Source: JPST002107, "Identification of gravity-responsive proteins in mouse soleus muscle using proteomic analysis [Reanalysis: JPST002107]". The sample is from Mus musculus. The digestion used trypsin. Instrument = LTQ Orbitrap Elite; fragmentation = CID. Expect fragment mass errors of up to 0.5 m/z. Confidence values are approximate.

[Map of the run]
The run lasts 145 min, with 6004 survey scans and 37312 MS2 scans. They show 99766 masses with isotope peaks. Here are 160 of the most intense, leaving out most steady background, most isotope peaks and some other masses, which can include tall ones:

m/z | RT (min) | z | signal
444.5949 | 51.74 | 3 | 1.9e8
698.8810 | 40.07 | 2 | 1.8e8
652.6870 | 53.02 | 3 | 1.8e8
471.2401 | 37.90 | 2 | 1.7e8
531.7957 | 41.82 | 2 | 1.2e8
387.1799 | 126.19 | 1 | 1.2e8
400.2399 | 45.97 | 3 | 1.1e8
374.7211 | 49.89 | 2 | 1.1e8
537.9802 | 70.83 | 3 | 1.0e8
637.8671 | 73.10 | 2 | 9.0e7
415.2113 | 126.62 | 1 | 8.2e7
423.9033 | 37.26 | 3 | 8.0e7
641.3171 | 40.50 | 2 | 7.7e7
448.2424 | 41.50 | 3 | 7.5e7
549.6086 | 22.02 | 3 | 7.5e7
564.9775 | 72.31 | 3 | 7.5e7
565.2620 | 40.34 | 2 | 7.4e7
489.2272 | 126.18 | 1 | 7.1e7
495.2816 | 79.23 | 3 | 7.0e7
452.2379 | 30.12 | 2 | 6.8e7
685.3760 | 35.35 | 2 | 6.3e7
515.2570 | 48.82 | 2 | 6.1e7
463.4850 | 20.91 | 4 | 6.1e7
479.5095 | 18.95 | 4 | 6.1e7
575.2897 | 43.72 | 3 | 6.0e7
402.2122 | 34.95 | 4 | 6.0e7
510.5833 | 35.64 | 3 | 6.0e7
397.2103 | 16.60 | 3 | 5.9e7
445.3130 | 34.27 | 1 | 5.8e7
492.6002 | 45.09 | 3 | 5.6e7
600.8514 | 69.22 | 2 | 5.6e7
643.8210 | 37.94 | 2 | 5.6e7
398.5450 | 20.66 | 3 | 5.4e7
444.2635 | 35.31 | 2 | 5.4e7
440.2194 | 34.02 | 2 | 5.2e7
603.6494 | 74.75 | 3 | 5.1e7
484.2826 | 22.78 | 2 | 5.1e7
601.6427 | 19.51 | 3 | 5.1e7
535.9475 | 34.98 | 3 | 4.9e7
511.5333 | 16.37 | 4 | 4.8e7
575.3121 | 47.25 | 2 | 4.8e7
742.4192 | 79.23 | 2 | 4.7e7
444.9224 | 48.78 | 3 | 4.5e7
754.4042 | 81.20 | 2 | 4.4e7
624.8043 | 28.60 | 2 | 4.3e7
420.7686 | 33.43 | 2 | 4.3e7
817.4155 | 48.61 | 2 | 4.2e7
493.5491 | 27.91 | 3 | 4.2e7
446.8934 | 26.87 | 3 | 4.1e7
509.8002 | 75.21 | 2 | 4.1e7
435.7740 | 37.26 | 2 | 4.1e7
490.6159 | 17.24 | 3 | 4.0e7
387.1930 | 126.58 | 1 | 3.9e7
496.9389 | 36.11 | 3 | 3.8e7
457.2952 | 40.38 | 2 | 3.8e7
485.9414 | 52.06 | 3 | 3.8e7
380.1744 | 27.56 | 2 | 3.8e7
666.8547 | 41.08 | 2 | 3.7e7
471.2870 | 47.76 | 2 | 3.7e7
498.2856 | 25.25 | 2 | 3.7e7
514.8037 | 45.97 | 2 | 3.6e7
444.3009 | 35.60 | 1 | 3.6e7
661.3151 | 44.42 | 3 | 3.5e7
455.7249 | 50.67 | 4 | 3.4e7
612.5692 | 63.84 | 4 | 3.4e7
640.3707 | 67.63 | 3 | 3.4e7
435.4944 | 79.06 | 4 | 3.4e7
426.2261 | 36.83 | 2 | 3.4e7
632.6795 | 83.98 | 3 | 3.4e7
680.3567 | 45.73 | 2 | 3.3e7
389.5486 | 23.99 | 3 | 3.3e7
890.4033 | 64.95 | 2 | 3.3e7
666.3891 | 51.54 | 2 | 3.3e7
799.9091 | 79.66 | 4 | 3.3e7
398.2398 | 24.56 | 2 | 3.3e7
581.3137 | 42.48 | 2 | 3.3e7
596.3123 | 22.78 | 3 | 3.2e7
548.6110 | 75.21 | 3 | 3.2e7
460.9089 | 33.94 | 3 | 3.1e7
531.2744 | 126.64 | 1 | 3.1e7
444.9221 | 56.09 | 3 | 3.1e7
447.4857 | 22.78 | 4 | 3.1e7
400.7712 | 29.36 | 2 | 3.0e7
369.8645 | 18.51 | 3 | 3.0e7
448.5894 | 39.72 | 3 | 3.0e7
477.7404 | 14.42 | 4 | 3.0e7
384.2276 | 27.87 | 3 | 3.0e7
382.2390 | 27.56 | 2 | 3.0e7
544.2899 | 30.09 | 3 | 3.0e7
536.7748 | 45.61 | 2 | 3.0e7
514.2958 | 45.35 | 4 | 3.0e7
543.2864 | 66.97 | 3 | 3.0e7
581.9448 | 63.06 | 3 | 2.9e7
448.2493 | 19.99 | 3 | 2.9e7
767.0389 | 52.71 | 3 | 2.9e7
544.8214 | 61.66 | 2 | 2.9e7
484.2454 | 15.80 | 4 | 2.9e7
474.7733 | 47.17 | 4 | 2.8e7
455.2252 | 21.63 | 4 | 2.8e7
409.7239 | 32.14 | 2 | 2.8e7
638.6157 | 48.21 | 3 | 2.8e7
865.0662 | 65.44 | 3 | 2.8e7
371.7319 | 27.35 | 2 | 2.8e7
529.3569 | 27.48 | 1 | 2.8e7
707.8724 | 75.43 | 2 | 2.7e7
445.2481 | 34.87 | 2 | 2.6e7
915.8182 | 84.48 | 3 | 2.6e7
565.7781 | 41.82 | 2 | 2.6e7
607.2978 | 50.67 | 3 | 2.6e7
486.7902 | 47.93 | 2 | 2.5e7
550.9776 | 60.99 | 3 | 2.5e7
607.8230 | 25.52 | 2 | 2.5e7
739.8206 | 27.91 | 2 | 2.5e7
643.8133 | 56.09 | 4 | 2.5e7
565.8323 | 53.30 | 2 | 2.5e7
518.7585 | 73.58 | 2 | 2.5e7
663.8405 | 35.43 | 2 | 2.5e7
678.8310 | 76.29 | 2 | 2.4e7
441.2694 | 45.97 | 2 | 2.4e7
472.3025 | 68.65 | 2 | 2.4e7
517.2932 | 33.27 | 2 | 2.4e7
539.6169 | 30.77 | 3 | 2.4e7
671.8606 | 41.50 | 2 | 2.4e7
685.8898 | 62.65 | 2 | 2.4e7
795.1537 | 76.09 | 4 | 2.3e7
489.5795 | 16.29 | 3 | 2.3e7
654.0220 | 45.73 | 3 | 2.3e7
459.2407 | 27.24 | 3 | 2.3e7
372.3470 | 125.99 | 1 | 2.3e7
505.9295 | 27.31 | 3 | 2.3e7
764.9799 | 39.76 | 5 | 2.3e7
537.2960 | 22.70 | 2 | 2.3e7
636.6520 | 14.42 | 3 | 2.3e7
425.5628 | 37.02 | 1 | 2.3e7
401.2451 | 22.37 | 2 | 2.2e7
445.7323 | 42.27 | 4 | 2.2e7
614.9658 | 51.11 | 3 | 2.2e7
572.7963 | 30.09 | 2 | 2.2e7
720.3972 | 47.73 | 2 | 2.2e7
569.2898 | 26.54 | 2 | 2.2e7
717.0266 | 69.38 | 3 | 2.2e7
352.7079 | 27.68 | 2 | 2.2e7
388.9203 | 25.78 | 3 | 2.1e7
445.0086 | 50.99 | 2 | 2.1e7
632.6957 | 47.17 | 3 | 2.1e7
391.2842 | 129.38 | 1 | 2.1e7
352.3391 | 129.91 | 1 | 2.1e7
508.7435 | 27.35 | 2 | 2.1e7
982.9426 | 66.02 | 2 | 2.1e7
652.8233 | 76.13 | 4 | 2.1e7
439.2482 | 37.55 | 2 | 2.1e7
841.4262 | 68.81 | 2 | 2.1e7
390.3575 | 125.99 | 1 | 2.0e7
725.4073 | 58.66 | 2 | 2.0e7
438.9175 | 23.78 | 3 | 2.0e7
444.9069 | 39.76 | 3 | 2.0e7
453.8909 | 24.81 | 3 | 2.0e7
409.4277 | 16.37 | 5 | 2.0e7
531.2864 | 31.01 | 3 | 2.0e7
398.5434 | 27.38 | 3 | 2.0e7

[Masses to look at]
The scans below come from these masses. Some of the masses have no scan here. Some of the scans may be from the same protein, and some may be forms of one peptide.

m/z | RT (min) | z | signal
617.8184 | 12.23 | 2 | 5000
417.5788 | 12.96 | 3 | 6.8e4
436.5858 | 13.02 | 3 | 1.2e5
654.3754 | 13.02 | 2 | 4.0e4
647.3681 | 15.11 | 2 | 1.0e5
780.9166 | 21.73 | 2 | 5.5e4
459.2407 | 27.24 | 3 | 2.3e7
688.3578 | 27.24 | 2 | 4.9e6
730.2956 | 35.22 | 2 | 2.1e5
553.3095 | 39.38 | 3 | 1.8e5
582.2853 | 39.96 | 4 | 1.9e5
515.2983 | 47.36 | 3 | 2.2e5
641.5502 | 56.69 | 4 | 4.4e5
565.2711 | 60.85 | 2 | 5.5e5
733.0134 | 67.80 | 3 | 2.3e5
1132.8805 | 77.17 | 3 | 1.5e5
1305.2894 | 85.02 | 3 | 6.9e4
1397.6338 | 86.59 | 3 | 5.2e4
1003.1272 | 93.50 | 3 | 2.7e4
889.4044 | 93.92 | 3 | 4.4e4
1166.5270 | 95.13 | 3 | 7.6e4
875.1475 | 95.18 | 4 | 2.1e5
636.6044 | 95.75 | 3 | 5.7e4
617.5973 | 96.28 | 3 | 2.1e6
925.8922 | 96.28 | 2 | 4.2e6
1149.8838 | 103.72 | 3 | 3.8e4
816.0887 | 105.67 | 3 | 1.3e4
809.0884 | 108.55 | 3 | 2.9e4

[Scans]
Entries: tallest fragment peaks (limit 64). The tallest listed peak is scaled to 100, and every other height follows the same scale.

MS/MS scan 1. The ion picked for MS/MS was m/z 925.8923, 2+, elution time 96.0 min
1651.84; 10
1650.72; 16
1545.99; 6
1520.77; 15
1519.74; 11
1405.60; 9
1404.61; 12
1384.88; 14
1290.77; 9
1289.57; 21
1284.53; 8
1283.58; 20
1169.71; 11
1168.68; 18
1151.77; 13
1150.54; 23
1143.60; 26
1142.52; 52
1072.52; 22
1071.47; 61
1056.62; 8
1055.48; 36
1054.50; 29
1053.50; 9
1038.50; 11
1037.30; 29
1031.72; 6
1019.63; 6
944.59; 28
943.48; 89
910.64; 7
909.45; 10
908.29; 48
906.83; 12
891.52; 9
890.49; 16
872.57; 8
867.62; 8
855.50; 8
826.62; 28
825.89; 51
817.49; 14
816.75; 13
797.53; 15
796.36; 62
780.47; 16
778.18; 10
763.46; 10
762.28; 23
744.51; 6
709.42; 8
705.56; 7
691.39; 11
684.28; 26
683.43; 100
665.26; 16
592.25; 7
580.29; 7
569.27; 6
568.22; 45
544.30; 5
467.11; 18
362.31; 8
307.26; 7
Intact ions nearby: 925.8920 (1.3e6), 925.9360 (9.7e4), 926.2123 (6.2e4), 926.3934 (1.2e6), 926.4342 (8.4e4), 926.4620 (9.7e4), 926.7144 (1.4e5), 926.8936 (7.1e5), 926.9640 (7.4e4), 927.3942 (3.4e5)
Likeliest peptide: TVMDDFAQFLDTC[+57.0215]C[+57.0215]K [firm]
From: Albumin (Alb, P07724)
Peak assignments: 307.26: y2; 467.11: y3; 544.30: b5-H2O; 568.22: y4; 569.27: y4 13C; 665.26: y5-H2O; 683.43: y5; 684.28: y5 13C; 691.39: b6-H2O; 709.42: b6; 762.28: b7-H2O; 763.46: b7-H2O 13C; 780.47: b7; 796.36: y6; 797.53: y6 13C; 825.89: y13++; 908.29: b8; 909.45: b8 13C; 943.48: y7; 944.59: y7 13C; 1053.50: y8-H2O; 1054.50: y8-NH3; 1055.48: b9; 1056.62: b9 13C; 1071.47: y8; 1072.52: y8 13C; 1142.52: y9; 1143.60: y9 13C; 1150.54: b10-H2O; 1168.68: b10; 1169.71: b10 13C; 1283.58: b11; 1284.53: b11 13C; 1289.57: y10; 1290.77: y10 13C; 1404.61: y11; 1405.60: y11 13C; 1519.74: y12; 1650.72: y13; 1651.84: y13 13C

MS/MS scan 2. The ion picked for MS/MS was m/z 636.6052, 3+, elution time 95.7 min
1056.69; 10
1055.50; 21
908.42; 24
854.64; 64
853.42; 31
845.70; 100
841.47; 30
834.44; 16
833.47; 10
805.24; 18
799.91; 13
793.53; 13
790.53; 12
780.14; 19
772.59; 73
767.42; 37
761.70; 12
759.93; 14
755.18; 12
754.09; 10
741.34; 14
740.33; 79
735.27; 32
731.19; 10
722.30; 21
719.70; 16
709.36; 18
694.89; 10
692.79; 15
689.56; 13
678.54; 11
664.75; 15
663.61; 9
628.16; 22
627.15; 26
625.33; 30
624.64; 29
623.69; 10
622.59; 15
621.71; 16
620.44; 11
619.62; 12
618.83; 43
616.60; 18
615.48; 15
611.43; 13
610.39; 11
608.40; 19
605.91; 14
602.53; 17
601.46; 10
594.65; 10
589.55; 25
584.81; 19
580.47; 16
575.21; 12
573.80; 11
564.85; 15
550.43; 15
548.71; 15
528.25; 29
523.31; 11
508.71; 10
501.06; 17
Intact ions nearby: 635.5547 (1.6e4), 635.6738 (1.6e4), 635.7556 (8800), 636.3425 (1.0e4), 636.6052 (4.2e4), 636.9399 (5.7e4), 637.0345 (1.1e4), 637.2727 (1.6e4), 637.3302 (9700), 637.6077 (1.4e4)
Compared with scan 1, this peptide measures about 57.02 Da heavier. Recurring here: scan 1's b6, b8 and b9. Moved by the same mass, divided by the ion's charge: scan 1's y4 to 625.33, y5 to 740.33, y6 to 853.42, y13++ to 854.64.
Likeliest peptide: TVMDDFAQFLDTC[+57.0215]C[+57.0215]K[+57.0215] [tentative]; alternatively TVMDDFAQFLD[+57.0215]TC[+57.0215]C[+57.0215]K [speculative]
From: Albumin (Alb, P07724), if the peptide is right
Peak assignments, taking the likeliest candidate: 501.06: y7++; 528.25: b9++; 564.85: y8++; 584.81: b10++; 625.33: y4; 709.36: b6; 740.33: y5; 741.34: y5 13C; 772.59: b13++; 853.42: y6; 854.64: y13++; 908.42: b8; 1055.50: b9; 1056.69: b9 13C

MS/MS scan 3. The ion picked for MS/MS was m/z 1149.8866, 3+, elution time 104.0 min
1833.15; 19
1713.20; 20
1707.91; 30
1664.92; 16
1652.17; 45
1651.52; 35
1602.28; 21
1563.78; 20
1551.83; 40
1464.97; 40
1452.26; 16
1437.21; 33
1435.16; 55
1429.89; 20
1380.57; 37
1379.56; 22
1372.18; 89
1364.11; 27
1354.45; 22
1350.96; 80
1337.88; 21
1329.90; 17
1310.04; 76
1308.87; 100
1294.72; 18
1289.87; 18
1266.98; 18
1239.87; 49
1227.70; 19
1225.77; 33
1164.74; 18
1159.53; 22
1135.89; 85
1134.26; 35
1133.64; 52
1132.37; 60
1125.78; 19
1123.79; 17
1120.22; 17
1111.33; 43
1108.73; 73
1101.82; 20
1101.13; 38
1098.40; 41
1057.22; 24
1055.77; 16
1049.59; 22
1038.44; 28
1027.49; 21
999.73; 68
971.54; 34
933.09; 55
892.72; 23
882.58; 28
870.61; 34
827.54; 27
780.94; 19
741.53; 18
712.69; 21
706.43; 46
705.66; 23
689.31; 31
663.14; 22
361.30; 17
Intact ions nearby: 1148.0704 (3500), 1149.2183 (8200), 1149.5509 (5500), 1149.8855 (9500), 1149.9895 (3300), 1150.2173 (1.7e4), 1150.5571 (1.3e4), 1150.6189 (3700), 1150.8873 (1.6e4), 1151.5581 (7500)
Likeliest peptide: C[+57.0215]C[+57.0215]AEANPPAC[+57.0215]YGTVLAEFQPLVEEPK[+43.0058]NLVK [good]
From: Albumin (Alb, P07724)
Peak assignments: 689.31: b6-NH3; 706.43: b6; 741.53: y6; 870.61: y7; 882.58: b8-H2O or y23+++; 892.72: y15++; 933.09: b17++; 971.54: b9; 999.73: y8; 1159.53: y20++; 1289.87: b23++; 1294.72: b11; 1308.87: y11; 1310.04: y11 13C; 1354.45: b24++; 1372.18: y24++; 1551.83: b14; 1651.52: b29++; 1664.92: b15; 1713.20: y14

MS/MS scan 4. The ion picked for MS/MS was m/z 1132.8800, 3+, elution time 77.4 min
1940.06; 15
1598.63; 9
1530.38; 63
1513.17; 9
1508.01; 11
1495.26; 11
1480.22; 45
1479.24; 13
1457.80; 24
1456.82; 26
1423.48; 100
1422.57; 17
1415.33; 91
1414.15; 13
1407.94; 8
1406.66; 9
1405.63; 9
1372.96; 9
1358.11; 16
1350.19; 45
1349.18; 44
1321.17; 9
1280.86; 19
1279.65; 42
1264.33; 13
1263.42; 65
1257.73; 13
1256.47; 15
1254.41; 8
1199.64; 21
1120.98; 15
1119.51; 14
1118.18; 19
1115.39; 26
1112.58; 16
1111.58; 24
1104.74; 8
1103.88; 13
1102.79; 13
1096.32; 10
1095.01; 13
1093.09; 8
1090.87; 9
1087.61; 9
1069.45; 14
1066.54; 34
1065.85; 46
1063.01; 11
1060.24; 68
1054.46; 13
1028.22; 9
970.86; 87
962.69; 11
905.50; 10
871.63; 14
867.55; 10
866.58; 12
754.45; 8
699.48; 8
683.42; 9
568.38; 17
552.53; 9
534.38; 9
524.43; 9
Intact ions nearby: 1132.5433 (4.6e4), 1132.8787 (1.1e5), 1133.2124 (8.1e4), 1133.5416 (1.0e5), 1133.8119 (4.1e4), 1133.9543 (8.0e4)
Likeliest peptide: SLHTLFGDKLC[+57.0215]AIPNLREN[+0.9840]YGELADC[+57.0215]C[+57.0215]TK [tentative]; alternatively SLHTLFGDKLC[+57.0215]AIPN[+0.9840]LRENYGELADC[+57.0215]C[+57.0215]TK [speculative]; alternatively SLHTLFGDKLC[+57.0215]AIPNLRENYGELADC[+57.0215]C[+57.0215]TK picked at isotope +1 [speculative]
From: Albumin (Alb, P07724)
Peak assignments, taking the likeliest candidate: 524.43: a5; 534.38: b5-H2O; 552.53: b5; 568.38: y4; 683.42: y5; 699.48: b6; 754.45: y6; 871.63: b8; 970.86: y16++; 1063.01: y18++; 1066.54: y27+++; 1199.64: y20++; 1263.42: y21++; 1321.17: y22++; 1358.11: b24++; 1414.15: y24-H2O++; 1415.33: b25++; 1423.48: y24++; 1456.82: b13; 1457.80: b13 13C; 1495.26: b26++; 1530.38: y26++; 1598.63: y13-H2O or y27++

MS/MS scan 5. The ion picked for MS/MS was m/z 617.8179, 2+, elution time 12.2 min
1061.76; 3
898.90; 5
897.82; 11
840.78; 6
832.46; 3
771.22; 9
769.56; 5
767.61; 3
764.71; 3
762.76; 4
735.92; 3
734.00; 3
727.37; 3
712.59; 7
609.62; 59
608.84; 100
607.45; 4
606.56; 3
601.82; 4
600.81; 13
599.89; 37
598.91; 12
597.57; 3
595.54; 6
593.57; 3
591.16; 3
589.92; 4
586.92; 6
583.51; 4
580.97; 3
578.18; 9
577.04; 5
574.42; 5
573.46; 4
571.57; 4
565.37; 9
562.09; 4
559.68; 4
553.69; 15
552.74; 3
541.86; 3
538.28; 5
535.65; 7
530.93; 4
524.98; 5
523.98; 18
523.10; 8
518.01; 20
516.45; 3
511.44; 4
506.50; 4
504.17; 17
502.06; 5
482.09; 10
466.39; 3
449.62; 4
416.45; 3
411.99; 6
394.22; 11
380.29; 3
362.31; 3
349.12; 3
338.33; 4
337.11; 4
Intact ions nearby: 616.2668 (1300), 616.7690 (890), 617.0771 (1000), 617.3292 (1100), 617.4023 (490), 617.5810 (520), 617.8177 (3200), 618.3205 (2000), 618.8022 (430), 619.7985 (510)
Likeliest peptide: unknown

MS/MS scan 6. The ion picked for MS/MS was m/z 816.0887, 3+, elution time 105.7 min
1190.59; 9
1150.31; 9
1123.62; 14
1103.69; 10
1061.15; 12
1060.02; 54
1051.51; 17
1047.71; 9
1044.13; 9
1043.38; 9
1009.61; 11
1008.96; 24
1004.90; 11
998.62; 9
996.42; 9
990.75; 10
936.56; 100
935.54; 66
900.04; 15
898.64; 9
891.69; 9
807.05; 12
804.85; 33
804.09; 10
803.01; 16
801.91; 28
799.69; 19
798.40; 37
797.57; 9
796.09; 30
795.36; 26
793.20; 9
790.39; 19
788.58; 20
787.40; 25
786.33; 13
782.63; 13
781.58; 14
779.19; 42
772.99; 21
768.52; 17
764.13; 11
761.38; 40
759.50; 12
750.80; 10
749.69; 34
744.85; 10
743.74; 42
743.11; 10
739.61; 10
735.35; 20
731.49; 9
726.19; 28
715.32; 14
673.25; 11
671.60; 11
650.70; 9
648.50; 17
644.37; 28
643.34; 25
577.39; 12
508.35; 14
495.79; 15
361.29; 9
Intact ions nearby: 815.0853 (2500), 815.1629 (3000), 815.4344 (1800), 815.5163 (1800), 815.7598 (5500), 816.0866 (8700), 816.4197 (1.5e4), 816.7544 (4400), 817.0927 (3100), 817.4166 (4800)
Likeliest peptide: LSQTFPNADFAEITKLATDLTK plus a sodium ion in place of a proton (+21.982 Da), site not determined [good]
From: Albumin (Alb, P07724)
Peak assignments: 361.29: y3; 577.39: y5 or b5; 648.50: y6; 726.19: y13++; 749.69: y20+++; 761.38: y7; 900.04: b16++; 935.54: y17++ or b17++; 990.75: y9; 996.42: b9; 1060.02: y19++; 1103.69: y10; 1123.62: y20++

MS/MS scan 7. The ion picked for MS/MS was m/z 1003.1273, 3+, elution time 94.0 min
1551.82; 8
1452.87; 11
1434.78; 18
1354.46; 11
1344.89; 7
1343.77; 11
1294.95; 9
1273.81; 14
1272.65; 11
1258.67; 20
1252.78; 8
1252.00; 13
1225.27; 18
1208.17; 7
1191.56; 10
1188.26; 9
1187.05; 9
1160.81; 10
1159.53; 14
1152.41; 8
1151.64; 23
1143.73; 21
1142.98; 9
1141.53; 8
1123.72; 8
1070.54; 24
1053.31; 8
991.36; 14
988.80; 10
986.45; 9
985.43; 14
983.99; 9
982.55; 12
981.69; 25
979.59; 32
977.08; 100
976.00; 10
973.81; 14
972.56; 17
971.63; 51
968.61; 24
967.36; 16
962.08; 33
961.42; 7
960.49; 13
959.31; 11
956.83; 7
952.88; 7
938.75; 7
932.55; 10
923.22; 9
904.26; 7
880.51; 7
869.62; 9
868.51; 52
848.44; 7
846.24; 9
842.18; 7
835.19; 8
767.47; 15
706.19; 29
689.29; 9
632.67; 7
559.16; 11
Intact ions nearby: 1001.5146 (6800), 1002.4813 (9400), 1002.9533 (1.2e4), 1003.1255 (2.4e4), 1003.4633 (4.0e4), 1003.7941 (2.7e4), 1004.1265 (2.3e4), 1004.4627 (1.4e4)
Likeliest peptide: C[+57.0215]C[+57.0215]AEANPPAC[+57.0215]YGTVLAEFQPLVE[+57.0215]EPK [speculative]; alternatively C[+57.0215]C[+57.0215]AEANPPAC[+57.0215]YGTVLAEFQPLVEE[+57.0215]PK [speculative]; alternatively C[+57.0215]C[+57.0215]AEANPPAC[+57.0215]YGTVLAEFQPLVEEPK[+57.0215] [speculative]
From: Albumin (Alb, P07724), if the peptide is right
Peak assignments, taking the likeliest candidate: 559.16: y4; 689.29: b6-NH3; 706.19: b6; 767.47: b14-H2O++; 848.44: y15-H2O++; 868.51: y7; 869.62: y7 13C; 971.63: b9; 972.56: b9 13C; 979.59: y8-NH3; 1070.54: b19++; 1143.73: y9; 1151.64: y20++; 1225.27: b22++; 1272.65: y10; 1343.77: y11; 1344.89: y11 13C; 1551.82: b14

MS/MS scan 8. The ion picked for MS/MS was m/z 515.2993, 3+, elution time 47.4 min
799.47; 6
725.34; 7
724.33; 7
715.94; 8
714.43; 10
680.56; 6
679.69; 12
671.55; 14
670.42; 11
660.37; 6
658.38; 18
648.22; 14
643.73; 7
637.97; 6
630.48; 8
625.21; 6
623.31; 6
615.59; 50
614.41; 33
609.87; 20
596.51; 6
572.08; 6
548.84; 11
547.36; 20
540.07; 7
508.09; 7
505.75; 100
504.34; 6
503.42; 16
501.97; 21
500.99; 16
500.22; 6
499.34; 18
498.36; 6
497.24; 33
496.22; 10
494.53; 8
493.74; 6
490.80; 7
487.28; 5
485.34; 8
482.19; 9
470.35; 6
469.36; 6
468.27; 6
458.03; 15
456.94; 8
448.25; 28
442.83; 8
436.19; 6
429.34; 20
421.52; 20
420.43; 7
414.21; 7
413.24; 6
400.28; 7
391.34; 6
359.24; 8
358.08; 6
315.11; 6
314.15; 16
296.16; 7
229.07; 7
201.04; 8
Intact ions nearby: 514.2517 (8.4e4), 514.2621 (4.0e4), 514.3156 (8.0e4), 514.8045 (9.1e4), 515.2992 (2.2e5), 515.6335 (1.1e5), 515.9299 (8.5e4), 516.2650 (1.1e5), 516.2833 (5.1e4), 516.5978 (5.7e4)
Likeliest peptide: LDGVKEK[+43.0058]ALVSSVR [speculative]; alternatively LDGVK[+43.0058]EKALVSSVR [speculative]
From: Albumin (Alb, P07724), if the peptide is right
Peak assignments, taking the likeliest candidate: 201.04: a2; 229.07: b2; 442.83: b8++ or y8-H2O++; 448.25: y4; 496.22: b5-NH3; 499.34: b9++; 547.36: y5; 548.84: b10++; 614.41: a6; 658.38: y12++; 660.37: y6; 715.94: y13++

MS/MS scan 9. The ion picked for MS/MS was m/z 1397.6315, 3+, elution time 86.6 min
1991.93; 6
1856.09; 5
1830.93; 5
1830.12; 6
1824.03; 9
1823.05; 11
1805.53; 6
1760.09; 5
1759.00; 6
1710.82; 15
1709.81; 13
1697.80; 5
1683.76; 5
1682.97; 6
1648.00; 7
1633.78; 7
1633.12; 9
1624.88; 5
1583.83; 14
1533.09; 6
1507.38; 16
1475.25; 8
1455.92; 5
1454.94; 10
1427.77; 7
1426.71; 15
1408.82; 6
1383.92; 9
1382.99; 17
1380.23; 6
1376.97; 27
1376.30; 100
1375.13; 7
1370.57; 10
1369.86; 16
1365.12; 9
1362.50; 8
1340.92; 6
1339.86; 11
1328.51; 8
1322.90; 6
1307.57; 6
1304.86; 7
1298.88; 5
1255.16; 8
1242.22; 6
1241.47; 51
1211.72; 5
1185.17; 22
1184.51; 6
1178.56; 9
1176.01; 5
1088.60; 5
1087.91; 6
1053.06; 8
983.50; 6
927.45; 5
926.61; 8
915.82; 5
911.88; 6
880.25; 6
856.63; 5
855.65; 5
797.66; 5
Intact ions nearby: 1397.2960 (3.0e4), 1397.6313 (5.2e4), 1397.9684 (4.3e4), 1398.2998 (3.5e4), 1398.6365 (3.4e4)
Likeliest peptide: AHC[+57.0215]LSEVEHDTM[+15.9949]PADLPAIAADFVEDQ[+0.9840]EVC[+57.0215]KNYAEAK [tentative]; alternatively AHC[+57.0215]LSEVEHDTM[+15.9949]PADLPAIAADFVEDQEVC[+57.0215]KN[+0.9840]YAEAK [speculative]
From: Albumin (Alb, P07724), if the peptide is right
Peak assignments, taking the likeliest candidate: 855.65: b15++; 926.61: b8; 927.45: b8 13C; 983.50: y8; 1178.56: b10; 1185.17: y21++; 1211.72: y10; 1241.47: y22++; 1382.99: y25++; 1426.71: b12; 1427.77: b12 13C; 1507.38: y27++; 1633.12: y29++; 1697.80: y30++; 1709.81: b15; 1710.82: b15 13C; 1823.05: b16; 1824.03: b16 13C; 1991.93: y35++

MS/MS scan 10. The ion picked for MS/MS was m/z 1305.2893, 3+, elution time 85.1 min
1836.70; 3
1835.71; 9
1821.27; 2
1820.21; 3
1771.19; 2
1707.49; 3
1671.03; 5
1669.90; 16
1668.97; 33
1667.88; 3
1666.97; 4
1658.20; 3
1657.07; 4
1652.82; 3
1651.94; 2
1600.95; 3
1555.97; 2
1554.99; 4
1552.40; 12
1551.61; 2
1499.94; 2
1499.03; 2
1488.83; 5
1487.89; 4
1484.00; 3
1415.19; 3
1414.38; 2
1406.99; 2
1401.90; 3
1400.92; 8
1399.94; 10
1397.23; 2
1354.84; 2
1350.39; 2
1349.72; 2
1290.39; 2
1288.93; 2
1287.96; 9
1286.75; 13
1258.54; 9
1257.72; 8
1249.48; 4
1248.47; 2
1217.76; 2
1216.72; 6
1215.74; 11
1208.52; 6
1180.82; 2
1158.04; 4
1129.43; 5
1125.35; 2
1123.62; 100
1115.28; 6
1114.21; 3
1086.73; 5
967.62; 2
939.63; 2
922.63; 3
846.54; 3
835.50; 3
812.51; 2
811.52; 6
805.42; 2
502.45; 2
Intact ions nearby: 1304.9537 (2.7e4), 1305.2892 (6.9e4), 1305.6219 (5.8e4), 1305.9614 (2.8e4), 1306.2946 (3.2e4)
Likeliest peptide: KYEATLEKC[+57.0215]C[+57.0215]AEANPPAC[+57.0215]YGTVLAEFQPLVEEPK picked at isotope +1 [tentative]; alternatively KYEATLEKC[+57.0215]C[+57.0215]AEAN[+0.9840]PPAC[+57.0215]YGTVLAEFQPLVEEPK [tentative]
From: Albumin (Alb, P07724)
Peak assignments, taking the likeliest candidate: 502.45: y4; 811.52: y7; 812.51: y7 13C; 835.50: b7; 922.63: y8-NH3; 939.63: y8; 967.62: b17++; 1086.73: y9; 1114.21: y20-H2O++; 1129.43: b19++; 1215.74: y10 or y22++; 1257.72: b22++; 1286.75: y11; 1354.84: b11; 1399.94: y12; 1400.92: y12 13C; 1487.89: b26++; 1499.03: y13; 1554.99: b13; 1555.97: b13 13C; 1668.97: b14; 1669.90: b14 13C; 1820.21: y16; 1821.27: y16 13C; 1835.71: b32++

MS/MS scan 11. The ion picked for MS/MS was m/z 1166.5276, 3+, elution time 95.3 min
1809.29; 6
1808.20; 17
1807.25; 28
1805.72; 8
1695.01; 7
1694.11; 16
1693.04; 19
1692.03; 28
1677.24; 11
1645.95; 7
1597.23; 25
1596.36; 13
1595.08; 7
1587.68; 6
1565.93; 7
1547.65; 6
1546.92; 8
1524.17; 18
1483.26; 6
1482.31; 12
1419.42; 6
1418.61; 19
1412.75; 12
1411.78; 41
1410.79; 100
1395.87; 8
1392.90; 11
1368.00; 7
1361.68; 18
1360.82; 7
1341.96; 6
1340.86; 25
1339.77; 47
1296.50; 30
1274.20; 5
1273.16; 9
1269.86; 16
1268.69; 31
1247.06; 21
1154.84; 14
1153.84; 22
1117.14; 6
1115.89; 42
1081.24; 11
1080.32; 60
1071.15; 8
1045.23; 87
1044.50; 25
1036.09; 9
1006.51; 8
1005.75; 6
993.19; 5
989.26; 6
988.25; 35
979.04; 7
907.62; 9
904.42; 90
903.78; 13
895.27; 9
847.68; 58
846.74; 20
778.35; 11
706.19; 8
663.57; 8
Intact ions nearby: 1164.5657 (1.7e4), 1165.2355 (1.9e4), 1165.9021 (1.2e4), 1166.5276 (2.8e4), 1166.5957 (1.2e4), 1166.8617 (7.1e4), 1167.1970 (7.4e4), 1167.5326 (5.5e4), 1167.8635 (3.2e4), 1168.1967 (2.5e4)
Likeliest peptide: AHC[+57.0215]LSEVEHDTMPADLPAIAADFVEDQEVC[+57.0215]K [firm]
From: Albumin (Alb, P07724)
Peak assignments: 663.57: y5; 778.35: y6; 846.74: y15++; 847.68: b15++; 907.62: y7; 979.04: b18-H2O++; 988.25: b18++; 1071.15: b20-H2O++; 1080.32: b20++; 1115.89: b21++; 1153.84: y9; 1154.84: y9 13C; 1247.06: b23++; 1268.69: y10; 1269.86: y10 13C; 1296.50: b24++; 1339.77: y11; 1340.86: y11 13C; 1360.82: b25++; 1392.90: y12-H2O or b12-H2O; 1410.79: y12 or b12; 1418.61: b26++; 1482.31: b27++; 1546.92: b28++; 1595.08: y14; 1596.36: b29++; 1692.03: y15; 1693.04: y15 13C

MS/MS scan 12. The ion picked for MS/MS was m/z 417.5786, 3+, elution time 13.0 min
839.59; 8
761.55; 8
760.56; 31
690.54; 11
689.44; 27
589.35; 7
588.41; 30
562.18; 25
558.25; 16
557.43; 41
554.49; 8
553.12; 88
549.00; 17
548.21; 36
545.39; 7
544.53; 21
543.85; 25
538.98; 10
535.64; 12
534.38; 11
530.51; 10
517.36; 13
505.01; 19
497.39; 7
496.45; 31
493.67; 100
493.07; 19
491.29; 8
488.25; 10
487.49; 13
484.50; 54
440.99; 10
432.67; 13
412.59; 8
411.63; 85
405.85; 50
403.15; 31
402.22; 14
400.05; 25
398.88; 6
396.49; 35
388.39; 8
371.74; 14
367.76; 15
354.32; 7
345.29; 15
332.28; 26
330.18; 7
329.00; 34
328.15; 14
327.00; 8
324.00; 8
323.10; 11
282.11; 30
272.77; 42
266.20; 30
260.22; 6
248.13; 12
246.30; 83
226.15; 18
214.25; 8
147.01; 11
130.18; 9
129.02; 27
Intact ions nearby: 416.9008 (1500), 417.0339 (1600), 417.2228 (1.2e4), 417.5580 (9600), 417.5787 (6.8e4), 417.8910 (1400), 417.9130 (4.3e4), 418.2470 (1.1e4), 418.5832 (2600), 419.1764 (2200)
Likeliest peptide: HKPKATAEQLK [firm]
From: Albumin (Alb, P07724)
Peak assignments: 246.30: b4++; 260.22: y2; 266.20: b2; 272.77: b5-H2O++; 282.11: b5++; 332.28: b6++; 345.29: y6++ or b3-H2O; 367.76: b7++; 388.39: y3; 411.63: precursor-H2O+++; 487.49: b9-H2O++; 491.29: b4; 493.67: y9++; 496.45: b9++; 517.36: y4; 543.85: b10-H2O++; 553.12: b10++; 557.43: y10++; 588.41: y5; 589.35: y5 13C; 689.44: y6; 690.54: y6 13C; 760.56: y7; 761.55: y7 13C

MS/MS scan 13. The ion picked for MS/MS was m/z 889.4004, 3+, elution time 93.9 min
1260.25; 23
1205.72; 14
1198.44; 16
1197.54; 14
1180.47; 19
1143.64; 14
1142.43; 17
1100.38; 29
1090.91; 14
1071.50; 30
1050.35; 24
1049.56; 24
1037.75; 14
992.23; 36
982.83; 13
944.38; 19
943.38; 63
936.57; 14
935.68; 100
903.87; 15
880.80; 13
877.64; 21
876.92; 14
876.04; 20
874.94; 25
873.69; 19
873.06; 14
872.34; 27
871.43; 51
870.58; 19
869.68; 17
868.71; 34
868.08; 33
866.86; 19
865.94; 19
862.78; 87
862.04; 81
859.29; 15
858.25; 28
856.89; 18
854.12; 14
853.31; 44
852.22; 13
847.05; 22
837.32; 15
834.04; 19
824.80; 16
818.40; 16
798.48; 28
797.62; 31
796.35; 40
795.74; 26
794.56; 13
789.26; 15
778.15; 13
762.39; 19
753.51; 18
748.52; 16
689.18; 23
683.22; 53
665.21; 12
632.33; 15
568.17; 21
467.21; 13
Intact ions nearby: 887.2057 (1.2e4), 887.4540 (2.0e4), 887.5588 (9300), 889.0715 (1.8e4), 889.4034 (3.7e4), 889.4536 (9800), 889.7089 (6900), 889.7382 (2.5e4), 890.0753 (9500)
Compared with scan 1, the neutral mass is about 815.41 Da heavier. Shared peaks include scan 1's y3, y4, y5, y6, y7, y8 and y9.
Likeliest peptide: ATAEQLK[+58.0055]TVM[+15.9949]DDFAQFLDTC[+57.0215]C[+57.0215]K [tentative]
From: Albumin (Alb, P07724), if the peptide is right
Peak assignments: 467.21: y3; 568.17: y4; 665.21: y5-H2O; 683.22: y5; 796.35: y6; 834.04: y13++; 862.78: b15++; 935.68: b16++; 943.38: y7; 944.38: y7 13C; 992.23: b17++; 1071.50: y8; 1142.43: y9; 1180.47: b20++

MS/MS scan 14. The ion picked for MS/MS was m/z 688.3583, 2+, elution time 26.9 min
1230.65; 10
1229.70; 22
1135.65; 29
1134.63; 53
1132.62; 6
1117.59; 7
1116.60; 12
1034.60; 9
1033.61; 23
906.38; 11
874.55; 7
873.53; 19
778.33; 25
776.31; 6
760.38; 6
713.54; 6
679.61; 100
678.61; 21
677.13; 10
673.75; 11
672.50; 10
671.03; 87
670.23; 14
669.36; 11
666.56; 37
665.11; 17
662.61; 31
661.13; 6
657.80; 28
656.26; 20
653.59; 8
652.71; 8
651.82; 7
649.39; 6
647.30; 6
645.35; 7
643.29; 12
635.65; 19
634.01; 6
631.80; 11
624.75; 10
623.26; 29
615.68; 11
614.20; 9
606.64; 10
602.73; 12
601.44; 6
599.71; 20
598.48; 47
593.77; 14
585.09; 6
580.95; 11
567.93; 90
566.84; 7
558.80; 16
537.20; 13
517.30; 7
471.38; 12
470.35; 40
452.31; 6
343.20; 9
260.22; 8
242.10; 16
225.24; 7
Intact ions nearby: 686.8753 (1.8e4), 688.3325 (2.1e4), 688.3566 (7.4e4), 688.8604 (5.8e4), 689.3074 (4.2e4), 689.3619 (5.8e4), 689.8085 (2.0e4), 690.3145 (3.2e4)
Likeliest peptide: LQTC[+57.0215]C[+57.0215]DKPLLK [firm]
From: Albumin (Alb, P07724)
Peak assignments: 225.24: b2-NH3; 242.10: b2; 260.22: y2; 343.20: b3; 452.31: y4-H2O; 470.35: y4; 471.38: y4 13C; 517.30: y8++; 558.80: b9++ or y9-H2O++; 567.93: y9++; 598.48: y5; 631.80: y10++; 645.35: b5-H2O; 679.61: precursor-H2O++; 713.54: y6; 760.38: b6-H2O; 778.33: b6; 873.53: y7; 874.55: y7 13C; 906.38: b7; 1033.61: y8; 1034.60: y8 13C; 1116.60: b9; 1134.63: y9; 1135.65: y9 13C; 1229.70: b10; 1230.65: b10 13C

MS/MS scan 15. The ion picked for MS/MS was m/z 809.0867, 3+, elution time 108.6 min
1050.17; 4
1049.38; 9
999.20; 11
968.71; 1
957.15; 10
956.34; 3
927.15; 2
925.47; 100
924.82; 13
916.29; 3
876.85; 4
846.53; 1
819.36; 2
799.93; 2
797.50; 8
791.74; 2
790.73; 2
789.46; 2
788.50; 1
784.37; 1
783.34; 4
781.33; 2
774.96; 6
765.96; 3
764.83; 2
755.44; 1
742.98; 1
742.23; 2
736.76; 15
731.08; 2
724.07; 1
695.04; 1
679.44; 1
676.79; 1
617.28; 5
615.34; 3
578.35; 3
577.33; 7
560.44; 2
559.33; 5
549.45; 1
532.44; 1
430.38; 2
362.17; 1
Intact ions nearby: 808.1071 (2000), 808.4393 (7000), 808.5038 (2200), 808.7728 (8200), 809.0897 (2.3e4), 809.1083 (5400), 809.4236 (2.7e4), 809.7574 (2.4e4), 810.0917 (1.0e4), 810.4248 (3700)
Likeliest peptide: no peptide assigned

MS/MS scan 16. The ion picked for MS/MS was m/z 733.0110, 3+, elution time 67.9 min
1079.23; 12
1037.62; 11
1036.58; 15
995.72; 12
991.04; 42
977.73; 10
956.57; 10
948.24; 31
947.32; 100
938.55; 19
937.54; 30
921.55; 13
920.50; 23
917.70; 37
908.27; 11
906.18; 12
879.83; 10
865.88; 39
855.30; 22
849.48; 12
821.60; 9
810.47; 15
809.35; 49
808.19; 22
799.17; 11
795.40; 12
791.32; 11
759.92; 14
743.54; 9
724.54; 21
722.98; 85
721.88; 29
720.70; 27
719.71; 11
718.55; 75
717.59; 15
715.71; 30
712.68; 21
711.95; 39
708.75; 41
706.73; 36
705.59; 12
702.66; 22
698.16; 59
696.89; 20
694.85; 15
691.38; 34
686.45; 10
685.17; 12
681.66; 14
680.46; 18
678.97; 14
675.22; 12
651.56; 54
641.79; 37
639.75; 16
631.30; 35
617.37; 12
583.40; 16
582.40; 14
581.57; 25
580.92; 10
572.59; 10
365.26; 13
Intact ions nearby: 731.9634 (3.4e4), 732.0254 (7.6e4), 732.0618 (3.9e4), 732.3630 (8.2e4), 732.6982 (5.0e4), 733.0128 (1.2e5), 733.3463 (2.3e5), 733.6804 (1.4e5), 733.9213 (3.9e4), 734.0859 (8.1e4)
Likeliest peptide: [+57.0215]-C[+57.0215]SYDEHAKLVQEVTDFAK [fair]
From: Albumin (Alb, P07724), if the peptide is right
Peak assignments: 365.26: y3; 581.57: b9++ or y5; 583.40: b4; 639.75: y11++; 675.22: y12++; 680.46: y6; 694.85: b11++; 743.54: y13++; 808.19: y14++; 809.35: y7; 810.47: y7 13C; 849.48: b6; 865.88: y15++; 920.50: b7 or y8-NH3; 937.54: y8; 938.55: y8 13C; 947.32: y16++; 1036.58: y9; 1037.62: y9 13C

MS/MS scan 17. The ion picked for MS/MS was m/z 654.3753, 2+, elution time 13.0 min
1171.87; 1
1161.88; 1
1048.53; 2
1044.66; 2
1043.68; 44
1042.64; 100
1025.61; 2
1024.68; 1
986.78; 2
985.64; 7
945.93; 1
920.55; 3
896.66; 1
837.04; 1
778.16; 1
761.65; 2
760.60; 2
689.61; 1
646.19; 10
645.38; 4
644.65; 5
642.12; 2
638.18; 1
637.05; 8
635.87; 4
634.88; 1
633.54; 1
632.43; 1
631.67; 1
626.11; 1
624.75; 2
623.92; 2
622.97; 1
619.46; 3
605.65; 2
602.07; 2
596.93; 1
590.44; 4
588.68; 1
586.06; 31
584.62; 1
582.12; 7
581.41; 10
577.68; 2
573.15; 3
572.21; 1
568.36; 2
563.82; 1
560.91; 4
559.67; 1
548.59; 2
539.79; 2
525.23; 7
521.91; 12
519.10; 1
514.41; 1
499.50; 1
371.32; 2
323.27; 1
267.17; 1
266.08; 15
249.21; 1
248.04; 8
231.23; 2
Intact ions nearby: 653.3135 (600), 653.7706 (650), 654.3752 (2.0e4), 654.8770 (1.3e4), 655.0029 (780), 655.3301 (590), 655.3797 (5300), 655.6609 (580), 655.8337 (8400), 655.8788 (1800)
Compared with scan 12, this peptide measures about 57.02 Da heavier. Recurring here: scan 12's b2 and y7. Shifted by that mass, divided by the ion's charge: scan 12's b10++ to 581.41, y9++ to 521.91, y10++ to 586.06.
Likeliest peptide: HKPK[+57.0215]ATAEQLK [good]
From: Albumin (Alb, P07724)
Peak assignments: 266.08: b2; 521.91: y9++; 581.41: b10++; 586.06: y10++; 619.46: b5; 645.38: precursor-H2O++; 646.19: precursor-NH3++; 760.60: y7; 920.55: b8; 1025.61: y9-NH3; 1042.64: y9; 1043.68: y9 13C

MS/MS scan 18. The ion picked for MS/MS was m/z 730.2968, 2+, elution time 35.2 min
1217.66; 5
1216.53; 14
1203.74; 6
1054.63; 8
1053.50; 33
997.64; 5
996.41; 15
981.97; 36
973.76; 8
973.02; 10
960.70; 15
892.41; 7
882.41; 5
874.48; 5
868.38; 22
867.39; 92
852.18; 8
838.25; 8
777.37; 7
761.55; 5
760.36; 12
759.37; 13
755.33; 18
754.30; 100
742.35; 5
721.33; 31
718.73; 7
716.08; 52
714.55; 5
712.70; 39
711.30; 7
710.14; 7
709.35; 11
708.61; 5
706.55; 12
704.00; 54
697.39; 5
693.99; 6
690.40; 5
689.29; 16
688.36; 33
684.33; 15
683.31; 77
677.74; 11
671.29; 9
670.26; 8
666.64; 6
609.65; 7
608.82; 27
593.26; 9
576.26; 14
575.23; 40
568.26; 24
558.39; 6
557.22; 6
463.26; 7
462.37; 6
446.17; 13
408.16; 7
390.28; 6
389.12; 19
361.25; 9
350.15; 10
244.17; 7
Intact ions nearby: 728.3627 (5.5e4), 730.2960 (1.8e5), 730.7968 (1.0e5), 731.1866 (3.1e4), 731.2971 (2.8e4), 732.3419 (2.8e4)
Likeliest peptide: ENYGELADC[+57.0215]C[+57.0215]TK [firm]
From: Albumin (Alb, P07724)
Peak assignments: 244.17: b2; 389.12: b3-H2O; 408.16: y3; 446.17: b4-H2O; 568.26: y4; 575.23: b5-H2O; 593.26: b5; 608.82: y10++; 683.31: y5; 684.33: y5 13C; 688.36: b6-H2O; 721.33: precursor-H2O++; 754.30: y6; 755.33: y6 13C; 759.37: b7-H2O; 777.37: b7; 867.39: y7; 868.38: y7 13C; 874.48: b8-H2O; 892.41: b8; 996.41: y8; 1053.50: y9; 1054.63: y9 13C; 1216.53: y10; 1217.66: y10 13C

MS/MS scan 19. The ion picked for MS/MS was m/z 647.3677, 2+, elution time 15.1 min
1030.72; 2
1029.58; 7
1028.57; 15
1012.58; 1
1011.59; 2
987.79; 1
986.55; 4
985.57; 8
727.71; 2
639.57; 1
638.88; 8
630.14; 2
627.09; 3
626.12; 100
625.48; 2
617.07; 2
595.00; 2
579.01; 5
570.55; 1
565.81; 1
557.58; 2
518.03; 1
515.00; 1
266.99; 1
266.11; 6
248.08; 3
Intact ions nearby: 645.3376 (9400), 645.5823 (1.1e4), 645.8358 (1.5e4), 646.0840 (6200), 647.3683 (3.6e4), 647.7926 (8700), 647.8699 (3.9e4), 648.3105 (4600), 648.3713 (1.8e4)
Likeliest peptide: HKPK[+43.0058]ATAEQLK [speculative]; alternatively HKPKATAEQLK[+43.0058] [speculative]
From: Albumin (Alb, P07724), if the peptide is right
Peak assignments, taking the likeliest candidate: 248.08: b2-H2O; 266.11: b2; 579.01: y10++; 1028.57: y9; 1029.58: y9 13C

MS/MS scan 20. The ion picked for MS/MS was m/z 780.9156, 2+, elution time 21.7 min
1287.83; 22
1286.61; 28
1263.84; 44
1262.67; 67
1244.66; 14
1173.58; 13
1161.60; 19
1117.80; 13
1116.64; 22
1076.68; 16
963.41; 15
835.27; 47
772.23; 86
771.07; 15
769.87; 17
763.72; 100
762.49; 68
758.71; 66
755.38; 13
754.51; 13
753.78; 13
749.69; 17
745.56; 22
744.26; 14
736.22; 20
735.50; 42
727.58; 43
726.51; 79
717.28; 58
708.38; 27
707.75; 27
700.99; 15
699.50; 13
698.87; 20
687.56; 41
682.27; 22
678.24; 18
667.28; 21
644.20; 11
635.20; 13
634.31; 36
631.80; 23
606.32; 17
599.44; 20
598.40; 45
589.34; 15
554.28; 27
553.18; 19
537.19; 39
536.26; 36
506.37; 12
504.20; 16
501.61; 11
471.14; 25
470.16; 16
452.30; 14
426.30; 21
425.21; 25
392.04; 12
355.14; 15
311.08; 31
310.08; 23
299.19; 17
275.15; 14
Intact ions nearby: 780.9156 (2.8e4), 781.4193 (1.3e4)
Likeliest peptide: [+57.0215]-LQTC[+57.0215]C[+57.0215]DKPLLKK [fair]
From: Albumin (Alb, P07724), if the peptide is right
Peak assignments: 275.15: y2; 299.19: b2; 598.40: y5; 599.44: y5 13C; 631.80: y10++; 726.51: y6; 727.58: y6 13C; 772.23: precursor-H2O++; 835.27: b6; 963.41: b7; 1161.60: y9; 1173.58: b9; 1244.66: y10-H2O; 1262.67: y10; 1263.84: y10 13C; 1286.61: b10

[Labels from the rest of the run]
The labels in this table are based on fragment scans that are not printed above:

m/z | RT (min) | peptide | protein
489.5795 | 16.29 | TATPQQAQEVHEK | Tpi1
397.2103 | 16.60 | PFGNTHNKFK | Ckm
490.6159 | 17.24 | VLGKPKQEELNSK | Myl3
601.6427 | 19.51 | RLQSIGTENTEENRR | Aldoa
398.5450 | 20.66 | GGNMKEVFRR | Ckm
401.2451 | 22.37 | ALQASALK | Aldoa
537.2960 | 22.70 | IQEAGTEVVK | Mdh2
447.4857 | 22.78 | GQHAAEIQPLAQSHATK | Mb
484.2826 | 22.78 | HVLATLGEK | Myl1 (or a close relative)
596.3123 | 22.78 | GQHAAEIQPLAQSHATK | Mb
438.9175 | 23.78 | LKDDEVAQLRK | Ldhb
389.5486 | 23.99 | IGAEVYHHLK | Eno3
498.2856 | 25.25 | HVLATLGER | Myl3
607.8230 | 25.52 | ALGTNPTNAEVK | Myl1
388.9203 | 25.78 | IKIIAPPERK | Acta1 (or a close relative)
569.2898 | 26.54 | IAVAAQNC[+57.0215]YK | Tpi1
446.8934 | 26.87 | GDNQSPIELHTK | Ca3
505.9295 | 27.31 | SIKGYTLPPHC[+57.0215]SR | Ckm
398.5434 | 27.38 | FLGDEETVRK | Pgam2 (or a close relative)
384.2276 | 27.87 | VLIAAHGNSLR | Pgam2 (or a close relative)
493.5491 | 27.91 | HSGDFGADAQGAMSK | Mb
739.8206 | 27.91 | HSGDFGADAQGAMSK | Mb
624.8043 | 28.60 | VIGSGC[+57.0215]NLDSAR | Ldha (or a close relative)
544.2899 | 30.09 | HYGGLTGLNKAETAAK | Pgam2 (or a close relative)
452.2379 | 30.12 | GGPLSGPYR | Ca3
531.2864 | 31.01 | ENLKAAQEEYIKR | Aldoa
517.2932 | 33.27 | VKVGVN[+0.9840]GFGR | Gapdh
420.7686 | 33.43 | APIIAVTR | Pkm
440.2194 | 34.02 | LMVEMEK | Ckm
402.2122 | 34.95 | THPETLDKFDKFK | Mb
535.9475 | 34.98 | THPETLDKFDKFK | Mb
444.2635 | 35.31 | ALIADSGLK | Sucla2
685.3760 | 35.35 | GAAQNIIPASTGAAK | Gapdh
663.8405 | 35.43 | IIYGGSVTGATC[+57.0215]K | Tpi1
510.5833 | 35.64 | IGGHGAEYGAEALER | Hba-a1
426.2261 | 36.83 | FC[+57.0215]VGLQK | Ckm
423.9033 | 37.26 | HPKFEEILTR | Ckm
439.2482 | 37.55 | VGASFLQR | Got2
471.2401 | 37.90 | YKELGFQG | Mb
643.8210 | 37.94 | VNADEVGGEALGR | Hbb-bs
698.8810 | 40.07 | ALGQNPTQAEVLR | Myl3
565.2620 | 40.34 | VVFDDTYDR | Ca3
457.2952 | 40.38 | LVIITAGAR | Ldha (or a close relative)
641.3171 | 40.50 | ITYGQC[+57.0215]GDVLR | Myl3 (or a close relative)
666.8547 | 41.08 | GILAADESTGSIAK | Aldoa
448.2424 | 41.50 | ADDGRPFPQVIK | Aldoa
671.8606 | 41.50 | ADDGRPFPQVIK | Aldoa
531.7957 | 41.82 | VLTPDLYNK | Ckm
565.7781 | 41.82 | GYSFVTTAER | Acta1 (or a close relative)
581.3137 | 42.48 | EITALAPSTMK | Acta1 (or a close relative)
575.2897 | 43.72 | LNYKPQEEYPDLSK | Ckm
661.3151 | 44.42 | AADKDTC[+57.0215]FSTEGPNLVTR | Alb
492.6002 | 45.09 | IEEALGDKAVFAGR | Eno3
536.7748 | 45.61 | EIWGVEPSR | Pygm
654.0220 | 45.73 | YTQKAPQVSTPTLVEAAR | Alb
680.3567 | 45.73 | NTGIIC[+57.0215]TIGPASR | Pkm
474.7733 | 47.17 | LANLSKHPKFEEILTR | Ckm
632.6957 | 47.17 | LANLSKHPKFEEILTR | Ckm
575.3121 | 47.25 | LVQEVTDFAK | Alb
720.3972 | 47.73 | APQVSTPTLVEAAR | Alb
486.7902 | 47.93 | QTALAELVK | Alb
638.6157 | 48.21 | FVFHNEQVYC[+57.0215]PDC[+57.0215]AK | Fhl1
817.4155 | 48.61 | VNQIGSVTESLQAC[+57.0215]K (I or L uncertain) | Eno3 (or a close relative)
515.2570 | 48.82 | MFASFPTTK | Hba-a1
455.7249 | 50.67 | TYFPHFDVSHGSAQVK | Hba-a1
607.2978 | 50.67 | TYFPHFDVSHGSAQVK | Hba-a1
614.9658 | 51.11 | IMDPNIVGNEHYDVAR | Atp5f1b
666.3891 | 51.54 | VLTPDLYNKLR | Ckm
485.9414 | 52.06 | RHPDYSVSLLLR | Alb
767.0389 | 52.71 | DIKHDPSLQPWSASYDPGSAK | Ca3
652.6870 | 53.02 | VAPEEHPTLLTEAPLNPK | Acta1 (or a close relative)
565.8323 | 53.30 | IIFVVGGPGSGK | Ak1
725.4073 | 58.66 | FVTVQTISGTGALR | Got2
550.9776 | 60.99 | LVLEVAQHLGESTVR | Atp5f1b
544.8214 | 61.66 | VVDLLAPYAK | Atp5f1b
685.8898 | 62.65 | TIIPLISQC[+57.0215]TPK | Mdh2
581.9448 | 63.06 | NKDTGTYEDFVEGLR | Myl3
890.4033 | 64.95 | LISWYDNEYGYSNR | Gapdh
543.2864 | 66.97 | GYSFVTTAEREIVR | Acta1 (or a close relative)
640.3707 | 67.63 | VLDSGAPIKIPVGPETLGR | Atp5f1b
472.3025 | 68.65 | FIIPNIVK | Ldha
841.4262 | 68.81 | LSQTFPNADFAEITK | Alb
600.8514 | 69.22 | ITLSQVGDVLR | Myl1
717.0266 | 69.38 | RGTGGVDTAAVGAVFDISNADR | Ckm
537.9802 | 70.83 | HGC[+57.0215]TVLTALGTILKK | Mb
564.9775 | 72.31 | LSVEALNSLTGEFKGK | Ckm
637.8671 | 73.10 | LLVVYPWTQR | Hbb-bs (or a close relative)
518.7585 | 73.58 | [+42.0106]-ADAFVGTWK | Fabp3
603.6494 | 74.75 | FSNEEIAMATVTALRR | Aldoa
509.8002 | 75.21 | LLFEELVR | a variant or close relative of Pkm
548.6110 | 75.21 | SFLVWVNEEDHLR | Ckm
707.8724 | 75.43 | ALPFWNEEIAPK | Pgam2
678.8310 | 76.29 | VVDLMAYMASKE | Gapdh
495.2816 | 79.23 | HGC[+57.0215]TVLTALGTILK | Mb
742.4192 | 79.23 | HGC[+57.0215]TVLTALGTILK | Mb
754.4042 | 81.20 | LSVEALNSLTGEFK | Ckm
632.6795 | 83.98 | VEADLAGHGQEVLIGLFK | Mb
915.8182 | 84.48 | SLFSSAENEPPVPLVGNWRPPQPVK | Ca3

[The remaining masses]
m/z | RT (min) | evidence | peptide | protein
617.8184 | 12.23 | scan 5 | unknown | -
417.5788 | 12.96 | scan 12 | HKPKATAEQLK | Alb
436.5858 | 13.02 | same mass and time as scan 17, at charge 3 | HKPK[+57.0215]ATAEQLK | Alb
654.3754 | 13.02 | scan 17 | HKPK[+57.0215]ATAEQLK | Alb
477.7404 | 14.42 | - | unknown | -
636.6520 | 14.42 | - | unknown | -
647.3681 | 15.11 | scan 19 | HKPK[+43.0058]ATAEQLK (only a guess) | Alb, if the peptide is right
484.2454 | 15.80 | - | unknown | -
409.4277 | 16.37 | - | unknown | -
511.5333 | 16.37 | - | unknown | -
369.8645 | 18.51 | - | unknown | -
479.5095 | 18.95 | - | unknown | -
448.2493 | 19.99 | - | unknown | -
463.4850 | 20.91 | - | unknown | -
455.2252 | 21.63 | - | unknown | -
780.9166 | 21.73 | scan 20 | [+57.0215]-LQTC[+57.0215]C[+57.0215]DKPLLKK (uncertain) | Alb, if the peptide is right
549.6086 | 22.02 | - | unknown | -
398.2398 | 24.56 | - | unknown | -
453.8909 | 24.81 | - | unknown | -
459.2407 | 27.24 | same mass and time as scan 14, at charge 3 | LQTC[+57.0215]C[+57.0215]DKPLLK | Alb
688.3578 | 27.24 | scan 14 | LQTC[+57.0215]C[+57.0215]DKPLLK | Alb
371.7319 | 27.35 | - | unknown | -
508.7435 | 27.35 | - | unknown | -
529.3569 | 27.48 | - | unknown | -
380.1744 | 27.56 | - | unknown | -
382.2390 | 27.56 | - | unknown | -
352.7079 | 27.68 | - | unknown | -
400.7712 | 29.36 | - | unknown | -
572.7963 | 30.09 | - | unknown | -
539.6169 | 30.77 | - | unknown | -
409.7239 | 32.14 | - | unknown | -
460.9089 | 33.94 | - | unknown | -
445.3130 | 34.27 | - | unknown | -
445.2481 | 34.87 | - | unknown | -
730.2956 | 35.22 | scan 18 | ENYGELADC[+57.0215]C[+57.0215]TK | Alb
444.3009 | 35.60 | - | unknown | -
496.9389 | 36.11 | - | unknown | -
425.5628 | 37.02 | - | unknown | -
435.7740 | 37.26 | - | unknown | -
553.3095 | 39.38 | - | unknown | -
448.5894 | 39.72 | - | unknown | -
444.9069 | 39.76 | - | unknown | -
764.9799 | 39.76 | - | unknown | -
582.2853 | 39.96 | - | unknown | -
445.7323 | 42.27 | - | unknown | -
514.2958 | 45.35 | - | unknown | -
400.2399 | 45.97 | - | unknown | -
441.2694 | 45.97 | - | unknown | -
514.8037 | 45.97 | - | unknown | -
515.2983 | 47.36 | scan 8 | LDGVKEK[+43.0058]ALVSSVR (only a guess) | Alb, if the peptide is right
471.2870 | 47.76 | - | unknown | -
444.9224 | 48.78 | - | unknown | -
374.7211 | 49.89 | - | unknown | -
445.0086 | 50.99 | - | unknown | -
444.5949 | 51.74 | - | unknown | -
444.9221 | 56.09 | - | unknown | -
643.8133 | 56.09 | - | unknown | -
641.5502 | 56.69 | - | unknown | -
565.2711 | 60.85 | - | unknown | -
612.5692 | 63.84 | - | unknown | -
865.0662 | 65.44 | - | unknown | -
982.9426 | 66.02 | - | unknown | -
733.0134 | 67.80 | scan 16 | [+57.0215]-C[+57.0215]SYDEHAKLVQEVTDFAK (uncertain) | Alb, if the peptide is right
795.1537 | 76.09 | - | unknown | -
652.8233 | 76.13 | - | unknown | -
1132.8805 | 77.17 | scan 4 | SLHTLFGDKLC[+57.0215]AIPNLREN[+0.9840]YGELADC[+57.0215]C[+57.0215]TK (modification uncertain) | Alb
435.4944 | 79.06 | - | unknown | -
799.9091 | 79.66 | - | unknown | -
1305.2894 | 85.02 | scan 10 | KYEATLEKC[+57.0215]C[+57.0215]AEANPPAC[+57.0215]YGTVLAEFQPLVEEPK picked at isotope +1 (modification uncertain) | Alb
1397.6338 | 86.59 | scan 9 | AHC[+57.0215]LSEVEHDTM[+15.9949]PADLPAIAADFVEDQ[+0.9840]EVC[+57.0215]KNYAEAK (uncertain) | Alb, if the peptide is right
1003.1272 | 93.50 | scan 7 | C[+57.0215]C[+57.0215]AEANPPAC[+57.0215]YGTVLAEFQPLVE[+57.0215]EPK (only a guess) | Alb, if the peptide is right
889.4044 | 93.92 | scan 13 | ATAEQLK[+58.0055]TVM[+15.9949]DDFAQFLDTC[+57.0215]C[+57.0215]K (uncertain) | Alb, if the peptide is right
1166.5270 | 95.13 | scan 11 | AHC[+57.0215]LSEVEHDTMPADLPAIAADFVEDQEVC[+57.0215]K | Alb
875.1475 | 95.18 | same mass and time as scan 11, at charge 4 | AHC[+57.0215]LSEVEHDTMPADLPAIAADFVEDQEVC[+57.0215]K | Alb
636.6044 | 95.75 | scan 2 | TVMDDFAQFLDTC[+57.0215]C[+57.0215]K[+57.0215] (uncertain) | Alb, if the peptide is right
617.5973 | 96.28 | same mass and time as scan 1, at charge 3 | TVMDDFAQFLDTC[+57.0215]C[+57.0215]K | Alb
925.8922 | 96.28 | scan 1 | TVMDDFAQFLDTC[+57.0215]C[+57.0215]K | Alb
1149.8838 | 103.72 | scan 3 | C[+57.0215]C[+57.0215]AEANPPAC[+57.0215]YGTVLAEFQPLVEEPK[+43.0058]NLVK | Alb
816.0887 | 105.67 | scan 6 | LSQTFPNADFAEITKLATDLTK and a sodium ion in place of a proton (+21.982 Da), position not fixed by the fragments | Alb
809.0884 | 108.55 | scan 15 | unknown | -
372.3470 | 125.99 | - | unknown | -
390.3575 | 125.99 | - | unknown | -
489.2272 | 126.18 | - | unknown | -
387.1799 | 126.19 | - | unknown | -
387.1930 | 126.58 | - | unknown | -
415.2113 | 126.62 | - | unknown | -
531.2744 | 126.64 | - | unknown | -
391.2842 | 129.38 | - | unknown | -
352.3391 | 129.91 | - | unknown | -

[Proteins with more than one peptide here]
- Scans 1, 3, 4, 6, 10, 11, 12, 14, 17 and 18: 9 peptides of Albumin (Alb, P07724). These scans cover residues 89-117, 243-264, 299-309, 311-341, 376-413 and 559-584 of its 608 residues. Scans 2, 7, 8, 9, 13, 16, 19 and 20 may belong here too.